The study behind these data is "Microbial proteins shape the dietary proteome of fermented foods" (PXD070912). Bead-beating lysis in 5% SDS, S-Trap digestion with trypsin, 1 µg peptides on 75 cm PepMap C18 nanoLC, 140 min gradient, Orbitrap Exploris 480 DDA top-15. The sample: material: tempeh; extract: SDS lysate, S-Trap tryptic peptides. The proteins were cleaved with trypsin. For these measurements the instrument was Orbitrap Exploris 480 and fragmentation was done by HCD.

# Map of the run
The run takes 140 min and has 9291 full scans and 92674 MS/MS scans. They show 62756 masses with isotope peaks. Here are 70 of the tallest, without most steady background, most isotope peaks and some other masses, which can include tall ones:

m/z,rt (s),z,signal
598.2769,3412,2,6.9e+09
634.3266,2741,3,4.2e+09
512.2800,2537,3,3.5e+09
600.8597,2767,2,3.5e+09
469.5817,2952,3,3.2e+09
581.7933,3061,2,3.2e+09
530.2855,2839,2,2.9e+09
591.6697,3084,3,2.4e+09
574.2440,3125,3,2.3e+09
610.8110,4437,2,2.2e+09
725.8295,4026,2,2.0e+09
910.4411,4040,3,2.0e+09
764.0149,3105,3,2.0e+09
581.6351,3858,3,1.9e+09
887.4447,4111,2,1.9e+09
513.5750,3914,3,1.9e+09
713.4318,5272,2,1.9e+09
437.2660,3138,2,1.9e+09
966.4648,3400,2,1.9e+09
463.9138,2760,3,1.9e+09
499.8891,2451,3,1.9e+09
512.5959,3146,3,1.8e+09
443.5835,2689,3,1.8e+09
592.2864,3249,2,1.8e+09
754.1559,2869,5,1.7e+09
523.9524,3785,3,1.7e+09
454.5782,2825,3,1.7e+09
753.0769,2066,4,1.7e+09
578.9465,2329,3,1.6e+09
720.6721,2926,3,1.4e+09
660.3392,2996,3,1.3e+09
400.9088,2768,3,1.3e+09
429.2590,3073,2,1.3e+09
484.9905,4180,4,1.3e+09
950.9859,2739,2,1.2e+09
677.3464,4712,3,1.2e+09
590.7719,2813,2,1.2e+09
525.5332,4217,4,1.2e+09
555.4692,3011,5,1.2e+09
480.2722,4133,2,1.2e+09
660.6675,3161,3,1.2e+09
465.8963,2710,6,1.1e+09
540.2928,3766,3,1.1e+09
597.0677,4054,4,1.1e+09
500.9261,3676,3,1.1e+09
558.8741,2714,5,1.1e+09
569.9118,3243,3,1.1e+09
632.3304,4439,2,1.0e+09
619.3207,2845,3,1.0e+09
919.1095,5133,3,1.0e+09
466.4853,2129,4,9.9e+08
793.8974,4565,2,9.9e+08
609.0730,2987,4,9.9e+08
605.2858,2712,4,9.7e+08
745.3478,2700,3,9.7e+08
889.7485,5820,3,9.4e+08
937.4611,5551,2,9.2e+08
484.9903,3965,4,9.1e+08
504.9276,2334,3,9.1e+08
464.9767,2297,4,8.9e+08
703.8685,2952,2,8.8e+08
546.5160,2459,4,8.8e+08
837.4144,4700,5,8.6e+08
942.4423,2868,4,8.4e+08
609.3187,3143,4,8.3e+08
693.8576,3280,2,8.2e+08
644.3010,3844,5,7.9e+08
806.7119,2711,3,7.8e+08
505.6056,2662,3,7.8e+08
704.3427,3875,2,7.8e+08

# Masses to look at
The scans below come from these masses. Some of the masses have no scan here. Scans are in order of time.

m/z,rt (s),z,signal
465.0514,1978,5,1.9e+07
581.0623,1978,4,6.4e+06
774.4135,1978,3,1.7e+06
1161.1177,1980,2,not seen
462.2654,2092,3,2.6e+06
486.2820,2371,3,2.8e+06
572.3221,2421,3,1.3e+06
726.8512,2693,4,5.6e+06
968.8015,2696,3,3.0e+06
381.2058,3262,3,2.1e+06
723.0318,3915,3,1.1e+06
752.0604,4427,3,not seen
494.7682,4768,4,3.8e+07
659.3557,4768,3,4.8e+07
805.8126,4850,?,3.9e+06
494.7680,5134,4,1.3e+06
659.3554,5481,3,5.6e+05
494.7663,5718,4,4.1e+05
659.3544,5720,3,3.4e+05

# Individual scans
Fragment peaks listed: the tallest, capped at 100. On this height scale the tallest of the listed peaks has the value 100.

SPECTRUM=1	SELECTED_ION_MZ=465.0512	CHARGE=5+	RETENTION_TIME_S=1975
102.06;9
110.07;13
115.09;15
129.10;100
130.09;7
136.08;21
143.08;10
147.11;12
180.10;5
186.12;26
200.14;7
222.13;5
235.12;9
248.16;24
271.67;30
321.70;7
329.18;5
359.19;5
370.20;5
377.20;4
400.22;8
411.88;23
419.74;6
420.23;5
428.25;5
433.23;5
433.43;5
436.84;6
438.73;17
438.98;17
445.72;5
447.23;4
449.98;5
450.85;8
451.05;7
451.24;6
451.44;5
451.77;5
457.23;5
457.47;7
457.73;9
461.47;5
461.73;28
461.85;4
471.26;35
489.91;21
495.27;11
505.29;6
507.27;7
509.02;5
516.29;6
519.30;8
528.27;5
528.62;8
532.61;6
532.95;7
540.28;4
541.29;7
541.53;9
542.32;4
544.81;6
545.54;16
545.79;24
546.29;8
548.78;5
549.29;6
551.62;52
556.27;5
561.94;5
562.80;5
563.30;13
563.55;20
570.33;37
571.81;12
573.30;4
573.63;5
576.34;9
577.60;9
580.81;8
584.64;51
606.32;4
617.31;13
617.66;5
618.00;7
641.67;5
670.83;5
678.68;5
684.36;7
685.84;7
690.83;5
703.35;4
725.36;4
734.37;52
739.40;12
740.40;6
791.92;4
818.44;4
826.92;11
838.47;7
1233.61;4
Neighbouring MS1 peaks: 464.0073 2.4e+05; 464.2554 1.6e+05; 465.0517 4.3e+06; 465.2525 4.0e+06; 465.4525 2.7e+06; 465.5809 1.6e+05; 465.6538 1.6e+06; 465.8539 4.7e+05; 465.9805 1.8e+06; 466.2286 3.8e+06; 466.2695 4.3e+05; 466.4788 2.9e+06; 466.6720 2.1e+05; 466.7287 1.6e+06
Hits:
* AAKEAVVGKPHHEEVYAKETK - 99%
Labelled peaks: 102.06 (imm. E), 110.07 (imm. H), 115.09 (a2), 129.10 (y1-H2O), 130.09 (y1-NH3), 136.08 (imm. Y), 143.08 (b2), 147.11 (y1), 180.10 (y3-H2O++), 186.12 (int. GK), 200.14 (int. AK), 235.12 (int. PH), 248.16 (y2), 329.18 (int. AKE), 359.19 (y3-H2O), 370.20 (y6++), 377.20 (y3), 400.22 (b4), 411.88 (y10+++), 419.74 (y7++), 420.23 (int. GKPH), 428.25 (int. KEAV), 450.85 (y20^5), 451.05 (y20^5 isotope), 451.24 (y20^5 2nd isotope), 451.44 (y20^5 3rd isotope), 471.26 (b5), 489.91 (y12+++), 505.29 (y4), 532.61 (y13+++), 532.95 (y13+++ isotope), 544.81 (b11++), 548.78 (y9++), 551.62 (y14+++), 570.33 (b6), 576.34 (y5), 584.64 (y15+++), 606.32 (b17+++), 617.31 (y10++), 617.66 (y16+++), 618.00 (y16+++ isotope), 684.36 (y18+++), 685.84 (y11++), 725.36 (y12-H2O++), 734.37 (y12++), 739.40 (y6), 791.92 (b15++), 826.92 (y14++), 838.47 (y7), 1233.61 (y10)

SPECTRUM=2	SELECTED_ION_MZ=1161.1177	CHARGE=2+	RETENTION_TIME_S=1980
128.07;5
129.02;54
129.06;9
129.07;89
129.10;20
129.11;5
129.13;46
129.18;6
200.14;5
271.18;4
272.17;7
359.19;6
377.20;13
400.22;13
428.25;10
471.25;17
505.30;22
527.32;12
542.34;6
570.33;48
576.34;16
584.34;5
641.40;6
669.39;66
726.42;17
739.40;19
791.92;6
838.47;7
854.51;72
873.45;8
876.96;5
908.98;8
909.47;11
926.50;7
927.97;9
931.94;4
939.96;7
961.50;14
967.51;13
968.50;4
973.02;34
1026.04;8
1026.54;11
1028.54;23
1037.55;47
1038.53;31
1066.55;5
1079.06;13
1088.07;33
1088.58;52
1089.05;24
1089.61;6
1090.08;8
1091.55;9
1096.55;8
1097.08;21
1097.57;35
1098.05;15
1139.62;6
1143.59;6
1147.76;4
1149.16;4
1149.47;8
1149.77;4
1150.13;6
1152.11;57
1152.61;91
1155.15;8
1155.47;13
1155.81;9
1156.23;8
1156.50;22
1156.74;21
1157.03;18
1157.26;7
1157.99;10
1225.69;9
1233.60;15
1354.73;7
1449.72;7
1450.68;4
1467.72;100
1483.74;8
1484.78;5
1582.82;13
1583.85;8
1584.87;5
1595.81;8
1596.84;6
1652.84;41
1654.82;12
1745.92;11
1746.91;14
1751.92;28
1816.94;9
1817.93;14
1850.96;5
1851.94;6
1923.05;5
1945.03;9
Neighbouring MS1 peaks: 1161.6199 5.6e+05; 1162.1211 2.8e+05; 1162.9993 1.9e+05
Same neutral mass as scan 1, in a different charge state and at about the same time. Recurring here: that scan's b6, b15++, y3, y4, y5, y6, y7 and y10.
Hits:
* AAKEAVVGKPHHEEVYAKETK - 99%
Labelled peaks: 129.10 (y1-H2O), 200.14 (int. AK), 271.18 (b3), 359.19 (y3-H2O), 377.20 (y3), 400.22 (b4), 428.25 (int. KEAV), 471.25 (b5), 505.30 (y4), 542.34 (a6), 570.33 (b6), 576.34 (y5), 641.40 (a7), 669.39 (b7), 726.42 (b8), 739.40 (y6), 791.92 (b15++), 838.47 (y7), 854.51 (b9), 873.45 (b16++), 908.98 (b17++), 909.47 (b17++ isotope), 961.50 (y17++), 967.51 (y8), 973.02 (b18++), 1026.04 (y18++), 1028.54 (b19-H2O++), 1037.55 (b19++), 1079.06 (b20-H2O++), 1088.07 (b20++), 1088.58 (b20++ isotope), 1090.08 (y19++), 1096.55 (y9), 1152.11 (precursor-H2O++), 1152.61 (precursor-NH3++), 1225.69 (b12), 1233.60 (y10), 1354.73 (b13), 1449.72 (y12-H2O), 1450.68 (y12-NH3), 1467.72 (y12), 1582.82 (b15), 1595.81 (y13), 1652.84 (y14), 1745.92 (b16), 1746.91 (b16 isotope), 1751.92 (y15), 1816.94 (b17), 1817.93 (b17 isotope), 1850.96 (y16), 1945.03 (b18)

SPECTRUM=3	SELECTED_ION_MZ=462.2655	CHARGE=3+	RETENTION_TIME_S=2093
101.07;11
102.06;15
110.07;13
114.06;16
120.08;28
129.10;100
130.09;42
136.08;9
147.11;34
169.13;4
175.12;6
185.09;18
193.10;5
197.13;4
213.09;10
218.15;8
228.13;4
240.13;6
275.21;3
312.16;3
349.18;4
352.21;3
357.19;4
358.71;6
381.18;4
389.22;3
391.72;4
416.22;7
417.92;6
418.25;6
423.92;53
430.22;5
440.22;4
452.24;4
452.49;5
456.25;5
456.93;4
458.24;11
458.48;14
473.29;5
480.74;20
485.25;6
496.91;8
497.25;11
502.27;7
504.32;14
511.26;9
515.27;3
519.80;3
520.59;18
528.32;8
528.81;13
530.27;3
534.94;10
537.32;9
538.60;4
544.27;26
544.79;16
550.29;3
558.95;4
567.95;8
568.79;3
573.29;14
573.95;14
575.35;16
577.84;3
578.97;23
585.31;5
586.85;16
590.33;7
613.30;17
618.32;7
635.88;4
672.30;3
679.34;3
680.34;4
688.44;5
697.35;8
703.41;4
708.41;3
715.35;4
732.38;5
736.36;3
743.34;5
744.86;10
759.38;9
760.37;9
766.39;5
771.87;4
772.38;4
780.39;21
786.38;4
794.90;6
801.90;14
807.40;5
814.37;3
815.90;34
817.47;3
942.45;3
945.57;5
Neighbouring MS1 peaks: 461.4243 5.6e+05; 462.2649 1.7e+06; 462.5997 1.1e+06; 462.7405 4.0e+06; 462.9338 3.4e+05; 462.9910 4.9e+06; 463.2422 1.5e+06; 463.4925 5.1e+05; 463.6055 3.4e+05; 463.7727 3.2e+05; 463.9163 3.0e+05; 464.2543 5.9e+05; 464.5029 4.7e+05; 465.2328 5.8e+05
Hits:
* DPVQKELATQKK - 99%
Labelled peaks: 101.07 (imm. Q), 102.06 (imm. E), 129.10 (y1-H2O), 130.09 (y1-NH3), 147.11 (y1), 185.09 (a2), 213.09 (b2), 275.21 (y2), 312.16 (b3), 349.18 (b6++), 423.92 (y11+++), 440.22 (b4), 456.25 (precursor-H2O+++), 473.29 (y8++), 504.32 (y4), 528.32 (y9-H2O++), 528.81 (y9-NH3++), 537.32 (y9++), 575.35 (y5), 577.84 (y10-H2O++), 586.85 (y10++), 679.34 (b6-H2O), 688.44 (y6), 697.35 (b6), 817.47 (y7), 945.57 (y8)

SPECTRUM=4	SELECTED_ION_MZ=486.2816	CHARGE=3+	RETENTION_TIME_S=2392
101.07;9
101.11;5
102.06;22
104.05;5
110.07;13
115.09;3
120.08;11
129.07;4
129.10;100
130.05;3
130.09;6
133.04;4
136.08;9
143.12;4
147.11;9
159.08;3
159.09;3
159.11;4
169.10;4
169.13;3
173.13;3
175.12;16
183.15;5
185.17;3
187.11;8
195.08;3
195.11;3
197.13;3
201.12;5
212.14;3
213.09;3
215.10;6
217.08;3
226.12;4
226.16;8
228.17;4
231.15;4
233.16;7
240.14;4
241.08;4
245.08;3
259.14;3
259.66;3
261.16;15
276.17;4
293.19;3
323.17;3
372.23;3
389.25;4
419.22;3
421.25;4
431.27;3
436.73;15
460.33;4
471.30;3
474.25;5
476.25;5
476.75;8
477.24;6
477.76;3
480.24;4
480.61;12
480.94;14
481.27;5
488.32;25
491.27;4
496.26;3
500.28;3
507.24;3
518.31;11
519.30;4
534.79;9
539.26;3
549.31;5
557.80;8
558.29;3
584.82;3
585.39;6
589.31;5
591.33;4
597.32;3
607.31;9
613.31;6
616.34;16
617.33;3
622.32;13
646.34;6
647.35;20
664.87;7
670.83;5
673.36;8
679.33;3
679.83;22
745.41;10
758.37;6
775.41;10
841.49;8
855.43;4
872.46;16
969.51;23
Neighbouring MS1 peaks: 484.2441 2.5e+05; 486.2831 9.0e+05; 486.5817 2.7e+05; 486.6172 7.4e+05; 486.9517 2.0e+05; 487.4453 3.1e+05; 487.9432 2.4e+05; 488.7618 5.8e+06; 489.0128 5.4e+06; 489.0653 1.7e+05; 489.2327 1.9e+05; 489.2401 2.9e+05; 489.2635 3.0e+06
Hits:
* KFLVPPQESQKR - 99%
Labelled peaks: 101.07 (imm. Q), 101.11 (a1), 102.06 (imm. E), 120.08 (imm. F), 175.12 (y1), 259.14 (b2-NH3), 259.66 (y4++), 276.17 (b2), 293.19 (b5++), 323.17 (int. PPQ), 372.23 (b3-NH3), 389.25 (b3), 431.27 (y3), 436.73 (y7++), 460.33 (a4), 471.30 (b4-NH3), 476.25 (y8-H2O++), 476.75 (y8-NH3++), 480.61 (precursor-NH3+++), 480.94 (precursor-NH3+++ isotope), 488.32 (b4), 518.31 (y4), 534.79 (y9++), 591.33 (y10++), 647.35 (y5), 664.87 (y11++), 758.37 (y6-NH3), 775.41 (y6), 855.43 (y7-NH3), 872.46 (y7), 969.51 (y8)

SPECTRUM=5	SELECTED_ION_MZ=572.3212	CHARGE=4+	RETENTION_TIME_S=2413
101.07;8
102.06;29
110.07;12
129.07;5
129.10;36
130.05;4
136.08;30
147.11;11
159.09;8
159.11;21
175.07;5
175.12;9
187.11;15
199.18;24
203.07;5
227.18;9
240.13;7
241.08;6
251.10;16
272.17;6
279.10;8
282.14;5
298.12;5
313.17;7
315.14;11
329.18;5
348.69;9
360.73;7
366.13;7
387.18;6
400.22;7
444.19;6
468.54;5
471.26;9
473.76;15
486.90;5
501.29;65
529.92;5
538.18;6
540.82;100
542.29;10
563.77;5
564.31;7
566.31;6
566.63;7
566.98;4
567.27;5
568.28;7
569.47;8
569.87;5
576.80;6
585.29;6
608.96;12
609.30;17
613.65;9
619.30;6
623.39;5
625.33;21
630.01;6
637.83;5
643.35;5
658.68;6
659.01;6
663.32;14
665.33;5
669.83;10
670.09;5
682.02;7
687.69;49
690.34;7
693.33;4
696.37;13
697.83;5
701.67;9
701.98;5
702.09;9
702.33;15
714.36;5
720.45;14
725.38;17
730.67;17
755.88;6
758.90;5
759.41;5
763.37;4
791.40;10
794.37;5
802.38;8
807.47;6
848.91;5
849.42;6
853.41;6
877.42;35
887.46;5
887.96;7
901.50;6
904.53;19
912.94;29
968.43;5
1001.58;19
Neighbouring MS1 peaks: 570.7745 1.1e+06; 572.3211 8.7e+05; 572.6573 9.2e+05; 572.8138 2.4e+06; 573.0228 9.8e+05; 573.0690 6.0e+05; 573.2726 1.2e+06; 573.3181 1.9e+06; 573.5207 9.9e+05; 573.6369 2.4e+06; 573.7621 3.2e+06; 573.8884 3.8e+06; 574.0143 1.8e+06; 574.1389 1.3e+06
Hits: no peptide assigned

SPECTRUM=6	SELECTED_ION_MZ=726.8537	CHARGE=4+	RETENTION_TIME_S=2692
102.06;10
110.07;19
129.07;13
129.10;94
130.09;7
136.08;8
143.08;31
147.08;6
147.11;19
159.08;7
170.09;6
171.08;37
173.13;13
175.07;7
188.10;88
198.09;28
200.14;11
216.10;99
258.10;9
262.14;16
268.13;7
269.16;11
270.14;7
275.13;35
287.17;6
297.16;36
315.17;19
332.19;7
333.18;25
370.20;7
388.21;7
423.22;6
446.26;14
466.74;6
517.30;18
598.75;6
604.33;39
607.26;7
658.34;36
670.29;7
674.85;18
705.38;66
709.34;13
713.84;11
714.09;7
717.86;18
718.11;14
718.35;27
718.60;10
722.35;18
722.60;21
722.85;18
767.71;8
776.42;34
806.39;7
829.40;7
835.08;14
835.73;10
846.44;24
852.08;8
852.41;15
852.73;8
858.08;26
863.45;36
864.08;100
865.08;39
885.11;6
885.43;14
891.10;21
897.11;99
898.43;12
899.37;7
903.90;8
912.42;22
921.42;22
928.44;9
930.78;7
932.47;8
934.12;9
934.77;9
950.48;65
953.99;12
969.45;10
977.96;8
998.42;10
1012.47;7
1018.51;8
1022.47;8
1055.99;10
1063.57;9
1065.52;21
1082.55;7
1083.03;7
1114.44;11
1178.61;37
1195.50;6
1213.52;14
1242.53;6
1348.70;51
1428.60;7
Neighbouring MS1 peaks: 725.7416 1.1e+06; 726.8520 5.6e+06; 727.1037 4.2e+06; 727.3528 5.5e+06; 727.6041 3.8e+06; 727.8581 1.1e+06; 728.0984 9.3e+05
Hits:
* NTVSSDHQENTGSAKPSTISSATSAIADK - 99%
Labelled peaks: 102.06 (imm. E), 110.07 (imm. H), 129.10 (y1-H2O), 130.09 (y1-NH3), 147.08 (int. SS-CO), 147.11 (y1), 159.08 (int. TG), 175.07 (int. SS), 188.10 (a2), 198.09 (b2-H2O), 200.14 (int. AK), 216.10 (b2), 262.14 (y2), 287.17 (a3), 297.16 (b3-H2O), 315.17 (b3), 333.18 (y3), 423.22 (y9-H2O++), 446.26 (y4), 466.74 (y10-H2O++), 517.30 (y5), 598.75 (b11-NH3++), 604.33 (y6), 607.26 (b11++), 674.85 (y14++), 705.38 (y7), 722.35 (precursor-H2O++++), 722.60 (precursor-NH3++++), 722.85 (precursor-NH3++++ isotope), 767.71 (y23+++), 776.42 (y8), 835.08 (y25+++), 846.44 (y18++), 858.08 (b26+++), 863.45 (y9), 864.08 (y26+++), 897.11 (y27+++), 912.42 (b18-H2O++), 921.42 (b18++), 930.78 (y28+++), 932.47 (y10-H2O), 950.48 (y10), 953.99 (y20++), 969.45 (b19-NH3++), 977.96 (b19++), 998.42 (b9), 1012.47 (b20-H2O++), 1018.51 (y21++), 1055.99 (b21-H2O++), 1063.57 (y11), 1082.55 (y22++), 1195.50 (b11-H2O), 1213.52 (b11), 1348.70 (y14), 1428.60 (b14)
Probable second peptide in the scan: HHLAEAAEYVGQK, charge 2, m/z 726.87; its peaks: 275.13 (b2), 332.19 (y3), 388.21 (b3), 1022.47 (b9), 1065.52 (y10), 1178.61 (y11)

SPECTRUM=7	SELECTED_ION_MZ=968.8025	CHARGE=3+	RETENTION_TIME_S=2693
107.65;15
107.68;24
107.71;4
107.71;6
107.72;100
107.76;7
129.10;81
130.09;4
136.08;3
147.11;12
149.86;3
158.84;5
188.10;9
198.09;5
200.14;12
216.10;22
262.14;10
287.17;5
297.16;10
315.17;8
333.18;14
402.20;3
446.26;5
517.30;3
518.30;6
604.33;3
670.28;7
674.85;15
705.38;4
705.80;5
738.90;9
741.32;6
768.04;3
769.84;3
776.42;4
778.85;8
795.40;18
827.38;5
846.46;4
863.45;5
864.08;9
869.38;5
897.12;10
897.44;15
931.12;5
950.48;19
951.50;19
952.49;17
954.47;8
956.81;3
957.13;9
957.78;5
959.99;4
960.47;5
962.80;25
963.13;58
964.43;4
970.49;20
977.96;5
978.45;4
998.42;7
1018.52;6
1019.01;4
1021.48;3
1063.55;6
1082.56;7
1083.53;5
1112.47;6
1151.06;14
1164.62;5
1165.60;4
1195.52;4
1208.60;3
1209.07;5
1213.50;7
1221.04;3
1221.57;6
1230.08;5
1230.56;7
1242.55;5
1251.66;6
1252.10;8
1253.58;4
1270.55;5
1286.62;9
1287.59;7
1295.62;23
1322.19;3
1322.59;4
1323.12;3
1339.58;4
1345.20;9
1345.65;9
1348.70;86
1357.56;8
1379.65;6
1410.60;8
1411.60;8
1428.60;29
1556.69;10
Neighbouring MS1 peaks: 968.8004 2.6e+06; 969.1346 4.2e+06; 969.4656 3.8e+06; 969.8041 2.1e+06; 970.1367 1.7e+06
Same neutral mass as scan 6, in a different charge state and at about the same time. The peaks in common include scan 6's y10, y11, y14, y14++, y18++, y21++, y22++ and y26+++.
Hits:
* NTVSSDHQENTGSAKPSTISSATSAIADK - 99%
Labelled peaks: 129.10 (y1-H2O), 130.09 (y1-NH3), 147.11 (y1), 188.10 (a2), 198.09 (b2-H2O), 200.14 (int. AK), 216.10 (b2), 262.14 (y2), 287.17 (a3), 297.16 (b3-H2O), 315.17 (b3), 333.18 (y3), 402.20 (b4), 446.26 (y4), 517.30 (y5), 604.33 (y6), 670.28 (b13-H2O++), 674.85 (y14++), 705.38 (y7), 705.80 (b14-H2O++), 738.90 (y15++), 741.32 (b7), 769.84 (b15-H2O++), 776.42 (y8), 778.85 (b15++), 827.38 (b16++), 846.46 (y18++), 863.45 (y9), 864.08 (y26+++), 869.38 (b8), 950.48 (y10), 962.80 (precursor-H2O+++), 963.13 (precursor-NH3+++), 977.96 (b19++), 998.42 (b9), 1018.52 (y21++), 1021.48 (b20++), 1063.55 (y11), 1082.56 (y22++), 1112.47 (b10), 1151.06 (y23++), 1164.62 (y12), 1195.52 (b11-H2O), 1208.60 (y24++), 1213.50 (b11), 1221.04 (b25-H2O++), 1221.57 (b25-NH3++), 1230.08 (b25++), 1251.66 (y13), 1252.10 (y25++), 1270.55 (b12), 1286.62 (b26++), 1295.62 (y26++), 1339.58 (b13-H2O), 1348.70 (y14), 1357.56 (b13), 1379.65 (b28++), 1410.60 (b14-H2O), 1411.60 (b14-NH3), 1428.60 (b14), 1556.69 (b15)

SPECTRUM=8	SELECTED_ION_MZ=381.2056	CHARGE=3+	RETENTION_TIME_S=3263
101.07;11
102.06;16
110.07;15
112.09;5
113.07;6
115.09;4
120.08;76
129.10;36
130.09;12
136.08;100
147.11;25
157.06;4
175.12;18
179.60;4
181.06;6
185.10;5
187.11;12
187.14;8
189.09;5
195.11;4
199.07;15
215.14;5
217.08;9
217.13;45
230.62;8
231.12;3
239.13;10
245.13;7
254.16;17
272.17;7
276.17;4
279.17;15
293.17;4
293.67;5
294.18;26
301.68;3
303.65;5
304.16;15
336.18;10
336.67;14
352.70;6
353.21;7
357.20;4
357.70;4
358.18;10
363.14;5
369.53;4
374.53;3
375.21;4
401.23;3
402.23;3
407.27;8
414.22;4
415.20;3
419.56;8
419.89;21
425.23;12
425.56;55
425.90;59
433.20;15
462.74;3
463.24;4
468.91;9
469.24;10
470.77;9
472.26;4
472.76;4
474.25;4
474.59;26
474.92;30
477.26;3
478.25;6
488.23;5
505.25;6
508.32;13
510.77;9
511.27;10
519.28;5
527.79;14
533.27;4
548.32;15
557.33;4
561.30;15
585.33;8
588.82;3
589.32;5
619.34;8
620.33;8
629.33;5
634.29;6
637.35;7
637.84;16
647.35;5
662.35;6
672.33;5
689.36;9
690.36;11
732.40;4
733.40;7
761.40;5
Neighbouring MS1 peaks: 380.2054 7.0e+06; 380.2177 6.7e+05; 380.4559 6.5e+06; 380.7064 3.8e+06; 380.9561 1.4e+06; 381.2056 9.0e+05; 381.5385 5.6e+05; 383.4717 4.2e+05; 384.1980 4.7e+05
Hits:
* SNRFETLFK - 99%
Labelled peaks: 102.06 (imm. E), 112.09 (imm. R-NH3), 120.08 (imm. F), 129.10 (y1-H2O), 130.09 (y1-NH3), 147.11 (y1), 179.60 (b3++), 294.18 (y2), 358.18 (b3), 407.27 (y3), 470.77 (y7++), 477.26 (a4), 488.23 (b4-NH3), 505.25 (b4), 508.32 (y4), 519.28 (y8-NH3++), 527.79 (y8++), 619.34 (y5-H2O), 620.33 (y5-NH3), 634.29 (b5)

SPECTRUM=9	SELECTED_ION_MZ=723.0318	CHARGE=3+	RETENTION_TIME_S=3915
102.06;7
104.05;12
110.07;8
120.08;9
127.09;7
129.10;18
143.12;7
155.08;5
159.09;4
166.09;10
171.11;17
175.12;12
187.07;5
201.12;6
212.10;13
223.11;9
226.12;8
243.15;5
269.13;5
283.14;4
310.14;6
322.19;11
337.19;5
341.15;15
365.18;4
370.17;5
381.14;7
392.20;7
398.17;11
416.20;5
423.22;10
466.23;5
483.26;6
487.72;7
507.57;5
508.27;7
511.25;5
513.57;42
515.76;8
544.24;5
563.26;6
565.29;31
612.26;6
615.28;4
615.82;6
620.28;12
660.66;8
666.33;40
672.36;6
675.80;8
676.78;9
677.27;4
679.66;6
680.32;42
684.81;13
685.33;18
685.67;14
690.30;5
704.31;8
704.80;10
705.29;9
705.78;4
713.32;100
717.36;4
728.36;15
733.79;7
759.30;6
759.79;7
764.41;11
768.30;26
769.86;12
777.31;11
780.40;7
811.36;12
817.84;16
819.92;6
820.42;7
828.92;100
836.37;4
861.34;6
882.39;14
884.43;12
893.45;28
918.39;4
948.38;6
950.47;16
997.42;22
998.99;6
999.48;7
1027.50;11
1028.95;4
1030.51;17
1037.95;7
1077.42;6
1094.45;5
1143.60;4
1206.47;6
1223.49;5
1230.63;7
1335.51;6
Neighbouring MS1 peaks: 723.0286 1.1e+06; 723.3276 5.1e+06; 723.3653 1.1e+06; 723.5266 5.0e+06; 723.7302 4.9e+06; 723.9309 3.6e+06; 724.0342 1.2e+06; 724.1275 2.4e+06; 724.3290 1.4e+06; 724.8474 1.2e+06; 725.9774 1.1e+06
Hits:
* IGPNEPSELSIHENAYGLAR - 99%
Labelled peaks: 102.06 (imm. E), 110.07 (imm. H), 143.12 (a2), 171.11 (b2), 175.12 (y1), 269.13 (int. GPN), 341.15 (int. PNE), 365.18 (b4-NH3), 398.17 (int. GPNE), 483.26 (a5), 511.25 (b5), 515.76 (y9++), 615.82 (y11++), 666.33 (y18+++), 672.36 (y12++), 717.36 (precursor-NH3+++), 728.36 (y13-NH3++), 764.41 (y7), 780.40 (y14++), 819.92 (y15-H2O++), 820.42 (y15-H2O++ isotope), 828.92 (y15++), 884.43 (y16-H2O++), 893.45 (y8), 950.47 (y17++), 998.99 (y18++), 1027.50 (y19++), 1030.51 (y9), 1143.60 (y10), 1230.63 (y11)

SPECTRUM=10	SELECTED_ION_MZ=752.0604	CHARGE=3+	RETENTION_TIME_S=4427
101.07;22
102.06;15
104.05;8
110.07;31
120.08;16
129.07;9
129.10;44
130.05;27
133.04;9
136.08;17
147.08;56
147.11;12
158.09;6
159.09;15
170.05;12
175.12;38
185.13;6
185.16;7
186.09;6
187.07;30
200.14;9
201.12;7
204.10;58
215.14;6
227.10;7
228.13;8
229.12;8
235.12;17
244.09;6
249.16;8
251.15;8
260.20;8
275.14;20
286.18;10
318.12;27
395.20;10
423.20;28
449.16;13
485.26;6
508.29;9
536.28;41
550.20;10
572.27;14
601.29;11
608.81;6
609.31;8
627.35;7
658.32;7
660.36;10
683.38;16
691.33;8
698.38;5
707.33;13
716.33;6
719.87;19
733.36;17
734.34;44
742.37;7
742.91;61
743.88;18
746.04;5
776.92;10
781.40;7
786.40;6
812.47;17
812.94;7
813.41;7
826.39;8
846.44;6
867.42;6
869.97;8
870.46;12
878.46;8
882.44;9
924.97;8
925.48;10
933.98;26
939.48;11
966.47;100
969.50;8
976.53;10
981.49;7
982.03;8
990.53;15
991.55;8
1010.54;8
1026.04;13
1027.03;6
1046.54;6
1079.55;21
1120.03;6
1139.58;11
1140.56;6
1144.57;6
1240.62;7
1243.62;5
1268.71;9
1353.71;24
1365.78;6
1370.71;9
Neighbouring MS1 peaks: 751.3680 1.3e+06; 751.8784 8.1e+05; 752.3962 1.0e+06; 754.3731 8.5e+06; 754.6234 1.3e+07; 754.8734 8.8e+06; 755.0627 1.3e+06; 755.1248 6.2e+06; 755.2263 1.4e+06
Hits:
* VEESRPGAIAETLKAADQIAGQ - 99%
Labelled peaks: 101.07 (imm. Q), 102.06 (imm. E), 129.07 (y1-H2O), 130.05 (y1-NH3), 147.08 (y1), 186.09 (y2-H2O), 187.07 (y2-NH3), 201.12 (a2), 204.10 (y2), 229.12 (b2), 275.14 (y3), 601.29 (b5), 746.04 (precursor-H2O+++), 776.92 (b15++), 826.39 (b8), 869.97 (b17++), 924.97 (b18-H2O++), 925.48 (b18-NH3++), 933.98 (b18++), 939.48 (b9), 982.03 (b19-NH3++), 990.53 (b19++), 1010.54 (b10), 1026.04 (b20++), 1139.58 (b11), 1240.62 (b12), 1353.71 (b13)

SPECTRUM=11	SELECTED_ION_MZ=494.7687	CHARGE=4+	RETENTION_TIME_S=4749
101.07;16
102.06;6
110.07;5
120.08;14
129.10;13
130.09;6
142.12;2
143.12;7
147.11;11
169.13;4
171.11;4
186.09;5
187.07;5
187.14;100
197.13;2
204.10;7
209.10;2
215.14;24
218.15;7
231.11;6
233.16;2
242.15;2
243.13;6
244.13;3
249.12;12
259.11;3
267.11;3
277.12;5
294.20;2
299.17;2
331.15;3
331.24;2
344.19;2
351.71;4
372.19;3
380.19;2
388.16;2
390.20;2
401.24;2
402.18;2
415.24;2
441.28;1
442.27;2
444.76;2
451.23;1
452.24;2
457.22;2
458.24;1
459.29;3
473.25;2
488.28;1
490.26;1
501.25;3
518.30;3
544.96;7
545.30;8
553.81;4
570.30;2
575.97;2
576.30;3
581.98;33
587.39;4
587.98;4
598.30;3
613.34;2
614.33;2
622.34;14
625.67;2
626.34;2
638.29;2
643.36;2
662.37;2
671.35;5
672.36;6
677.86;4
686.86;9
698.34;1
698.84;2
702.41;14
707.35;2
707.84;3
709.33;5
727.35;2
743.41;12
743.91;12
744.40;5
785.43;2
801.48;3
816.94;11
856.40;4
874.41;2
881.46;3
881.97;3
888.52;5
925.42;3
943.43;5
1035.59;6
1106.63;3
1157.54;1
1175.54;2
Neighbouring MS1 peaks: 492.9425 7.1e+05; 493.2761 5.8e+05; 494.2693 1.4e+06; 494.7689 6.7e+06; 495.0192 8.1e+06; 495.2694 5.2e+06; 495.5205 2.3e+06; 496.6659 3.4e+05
Hits:
* TLEFLEHAFSVDKQIAK - 99%
Labelled peaks: 101.07 (imm. Q), 102.06 (imm. E), 110.07 (imm. H), 120.08 (imm. F), 129.10 (y1-H2O), 130.09 (y1-NH3), 147.11 (y1), 187.14 (a2), 197.13 (b2-H2O), 209.10 (int. HA), 215.14 (b2), 218.15 (y2), 242.15 (int. QI), 243.13 (int. LE), 244.13 (int. DK), 249.12 (int. EF-CO), 259.11 (int. EF-H2O), 267.11 (int. EH), 277.12 (int. EF), 294.20 (y5++), 331.24 (y3), 344.19 (b3), 351.71 (y6++), 372.19 (int. LEF-H2O), 380.19 (int. LEH), 390.20 (int. LEF), 401.24 (y7++), 415.24 (y11+++), 441.28 (y4-H2O), 442.27 (y4-NH3), 444.76 (y8++), 451.23 (int. LEHA), 458.24 (y12+++), 459.29 (y4), 490.26 (precursor-H2O++++), 518.30 (y9++), 544.96 (y14+++), 545.30 (y10-NH3++), 553.81 (y10++), 587.39 (y5), 587.98 (y15+++), 613.34 (y11-H2O++), 622.34 (y11++), 625.67 (y16+++), 677.86 (y12-H2O++), 686.86 (y12++), 702.41 (y6), 743.41 (y13++), 743.91 (y13++ isotope), 801.48 (y7), 816.94 (y14++), 881.46 (y15++), 881.97 (y15++ isotope), 888.52 (y8), 1035.59 (y9), 1106.63 (y10)

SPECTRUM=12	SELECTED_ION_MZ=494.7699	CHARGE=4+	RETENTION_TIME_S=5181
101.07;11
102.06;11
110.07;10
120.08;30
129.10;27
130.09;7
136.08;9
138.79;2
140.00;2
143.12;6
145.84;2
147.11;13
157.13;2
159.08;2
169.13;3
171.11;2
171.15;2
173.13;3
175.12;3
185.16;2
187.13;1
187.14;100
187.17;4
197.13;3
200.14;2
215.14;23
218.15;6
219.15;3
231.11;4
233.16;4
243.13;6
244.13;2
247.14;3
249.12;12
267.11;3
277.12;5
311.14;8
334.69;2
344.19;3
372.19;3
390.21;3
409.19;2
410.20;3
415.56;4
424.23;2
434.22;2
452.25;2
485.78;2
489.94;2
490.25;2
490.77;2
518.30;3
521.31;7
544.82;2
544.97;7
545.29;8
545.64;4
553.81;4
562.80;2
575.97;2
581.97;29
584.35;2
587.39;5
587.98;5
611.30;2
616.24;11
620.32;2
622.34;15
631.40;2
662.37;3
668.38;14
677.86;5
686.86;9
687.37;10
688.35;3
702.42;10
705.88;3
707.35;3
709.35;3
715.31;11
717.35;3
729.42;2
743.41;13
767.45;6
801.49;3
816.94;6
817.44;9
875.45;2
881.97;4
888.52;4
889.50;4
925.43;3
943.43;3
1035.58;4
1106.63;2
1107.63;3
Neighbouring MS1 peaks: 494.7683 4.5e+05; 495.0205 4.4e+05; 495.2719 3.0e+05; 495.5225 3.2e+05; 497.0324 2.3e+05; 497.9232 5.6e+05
The same precursor as scan 11, but 7 min later. Shared peaks include scan 11's y10, y10++, y11++, y12++, y13++, y14++, y14+++ and y15+++.
Hits:
* TLEFLEHAFSVDKQIAK - 99%
Labelled peaks: 101.07 (imm. Q), 102.06 (imm. E), 110.07 (imm. H), 120.08 (imm. F), 129.10 (y1-H2O), 130.09 (y1-NH3), 147.11 (y1), 187.14 (a2), 197.13 (b2-H2O), 200.14 (y2-H2O), 215.14 (b2), 218.15 (y2), 243.13 (int. LE), 249.12 (int. EF-CO), 267.11 (int. EH), 277.12 (int. EF), 344.19 (b3), 518.30 (y9++), 544.82 (y10-H2O++), 544.97 (y14+++), 553.81 (y10++), 587.39 (y5), 587.98 (y15+++), 622.34 (y11++), 677.86 (y12-H2O++), 686.86 (y12++), 687.37 (y12++ isotope), 702.42 (y6), 743.41 (y13++), 801.49 (y7), 816.94 (y14++), 888.52 (y8), 1035.58 (y9), 1106.63 (y10), 1107.63 (y10 isotope)

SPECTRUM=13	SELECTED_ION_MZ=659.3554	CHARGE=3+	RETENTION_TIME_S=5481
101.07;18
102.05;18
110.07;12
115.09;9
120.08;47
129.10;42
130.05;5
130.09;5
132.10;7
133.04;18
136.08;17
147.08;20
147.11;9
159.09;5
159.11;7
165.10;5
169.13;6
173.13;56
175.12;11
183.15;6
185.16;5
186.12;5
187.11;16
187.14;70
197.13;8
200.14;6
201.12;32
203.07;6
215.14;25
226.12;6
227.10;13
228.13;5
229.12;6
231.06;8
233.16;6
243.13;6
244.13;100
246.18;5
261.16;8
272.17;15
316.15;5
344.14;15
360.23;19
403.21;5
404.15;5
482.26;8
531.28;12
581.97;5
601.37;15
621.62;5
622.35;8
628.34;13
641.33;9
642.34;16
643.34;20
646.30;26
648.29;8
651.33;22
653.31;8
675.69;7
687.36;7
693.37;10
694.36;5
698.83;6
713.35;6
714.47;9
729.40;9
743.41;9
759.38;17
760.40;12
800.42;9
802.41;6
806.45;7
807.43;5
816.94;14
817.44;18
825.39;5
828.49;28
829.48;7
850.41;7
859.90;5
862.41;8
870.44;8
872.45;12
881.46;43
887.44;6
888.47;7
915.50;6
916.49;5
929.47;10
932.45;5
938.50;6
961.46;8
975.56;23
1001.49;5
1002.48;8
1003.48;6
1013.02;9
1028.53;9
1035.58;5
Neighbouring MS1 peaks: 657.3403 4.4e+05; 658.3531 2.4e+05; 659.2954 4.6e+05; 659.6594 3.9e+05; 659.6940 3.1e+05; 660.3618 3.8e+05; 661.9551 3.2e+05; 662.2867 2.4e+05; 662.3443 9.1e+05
Same neutral mass as scan 11, in a different charge state, but 12 min later. Recurring here: that scan's b2, y1, y9, y11++, y13++, y14++ and y15++.
Hits:
* TLEFLEHAFSVDKQIAK - 99%
Labelled peaks: 101.07 (imm. Q), 102.05 (imm. E), 110.07 (imm. H), 120.08 (imm. F), 129.10 (y1-H2O), 130.09 (y1-NH3), 147.11 (y1), 187.14 (a2), 197.13 (b2-H2O), 200.14 (y2-H2O), 201.12 (y2-NH3), 215.14 (b2), 622.35 (y11++), 743.41 (y13++), 759.38 (b13++), 816.94 (y14++), 817.44 (y14++ isotope), 870.44 (b7), 872.45 (y15-H2O++), 881.46 (y15++), 1035.58 (y9)

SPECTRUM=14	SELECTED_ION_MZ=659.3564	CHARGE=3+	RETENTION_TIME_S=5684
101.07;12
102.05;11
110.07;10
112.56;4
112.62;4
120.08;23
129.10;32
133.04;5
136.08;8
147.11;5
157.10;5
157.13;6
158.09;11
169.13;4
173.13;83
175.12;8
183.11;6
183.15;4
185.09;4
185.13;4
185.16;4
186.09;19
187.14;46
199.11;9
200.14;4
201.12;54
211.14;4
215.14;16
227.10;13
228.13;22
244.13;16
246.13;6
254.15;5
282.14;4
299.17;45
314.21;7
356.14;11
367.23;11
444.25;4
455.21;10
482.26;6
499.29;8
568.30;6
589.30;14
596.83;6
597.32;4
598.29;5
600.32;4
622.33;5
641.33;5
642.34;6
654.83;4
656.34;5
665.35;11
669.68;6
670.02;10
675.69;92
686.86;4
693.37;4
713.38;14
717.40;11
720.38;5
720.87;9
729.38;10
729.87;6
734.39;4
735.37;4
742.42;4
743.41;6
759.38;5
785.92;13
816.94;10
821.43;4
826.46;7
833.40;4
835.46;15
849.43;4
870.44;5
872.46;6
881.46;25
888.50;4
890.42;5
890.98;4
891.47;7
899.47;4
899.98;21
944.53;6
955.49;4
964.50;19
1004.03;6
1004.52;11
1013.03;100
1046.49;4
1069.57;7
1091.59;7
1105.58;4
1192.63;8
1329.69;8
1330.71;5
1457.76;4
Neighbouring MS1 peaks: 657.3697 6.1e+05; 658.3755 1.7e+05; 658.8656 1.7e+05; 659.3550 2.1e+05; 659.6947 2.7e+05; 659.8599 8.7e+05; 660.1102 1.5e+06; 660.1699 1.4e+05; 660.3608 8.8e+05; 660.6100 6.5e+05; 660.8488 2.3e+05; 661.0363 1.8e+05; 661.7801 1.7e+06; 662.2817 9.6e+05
The same neutral mass as scan 11, at another charge, but 16 min later. The peaks in common include that scan's b2, y1, y8, y11++, y12++, y13++, y14++ and y15++.
Hits:
* TLEFLEHAFSVDKQIAK - 99%
Labelled peaks: 101.07 (imm. Q), 102.05 (imm. E), 110.07 (imm. H), 120.08 (imm. F), 129.10 (y1-H2O), 147.11 (y1), 187.14 (a2), 200.14 (y2-H2O), 201.12 (y2-NH3), 215.14 (b2), 314.21 (y3-NH3), 622.33 (y11++), 686.86 (y12++), 743.41 (y13++), 759.38 (b13++), 816.94 (y14++), 870.44 (b7), 872.46 (y15-H2O++), 881.46 (y15++), 888.50 (y8)

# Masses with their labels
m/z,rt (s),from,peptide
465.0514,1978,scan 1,AAKEAVVGKPHHEEVYAKETK
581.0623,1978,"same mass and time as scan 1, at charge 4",AAKEAVVGKPHHEEVYAKETK
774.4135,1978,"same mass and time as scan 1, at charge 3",AAKEAVVGKPHHEEVYAKETK
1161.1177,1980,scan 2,AAKEAVVGKPHHEEVYAKETK
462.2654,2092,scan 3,DPVQKELATQKK
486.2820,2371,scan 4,KFLVPPQESQKR
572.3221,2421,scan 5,unknown
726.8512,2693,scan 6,NTVSSDHQENTGSAKPSTISSATSAIADK
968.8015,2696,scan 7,NTVSSDHQENTGSAKPSTISSATSAIADK
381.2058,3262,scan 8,SNRFETLFK
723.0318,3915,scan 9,IGPNEPSELSIHENAYGLAR
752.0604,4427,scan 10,VEESRPGAIAETLKAADQIAGQ
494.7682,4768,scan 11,TLEFLEHAFSVDKQIAK
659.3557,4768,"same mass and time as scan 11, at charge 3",TLEFLEHAFSVDKQIAK
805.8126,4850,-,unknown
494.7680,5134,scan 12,TLEFLEHAFSVDKQIAK
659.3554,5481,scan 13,TLEFLEHAFSVDKQIAK
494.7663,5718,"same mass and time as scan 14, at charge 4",TLEFLEHAFSVDKQIAK
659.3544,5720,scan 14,TLEFLEHAFSVDKQIAK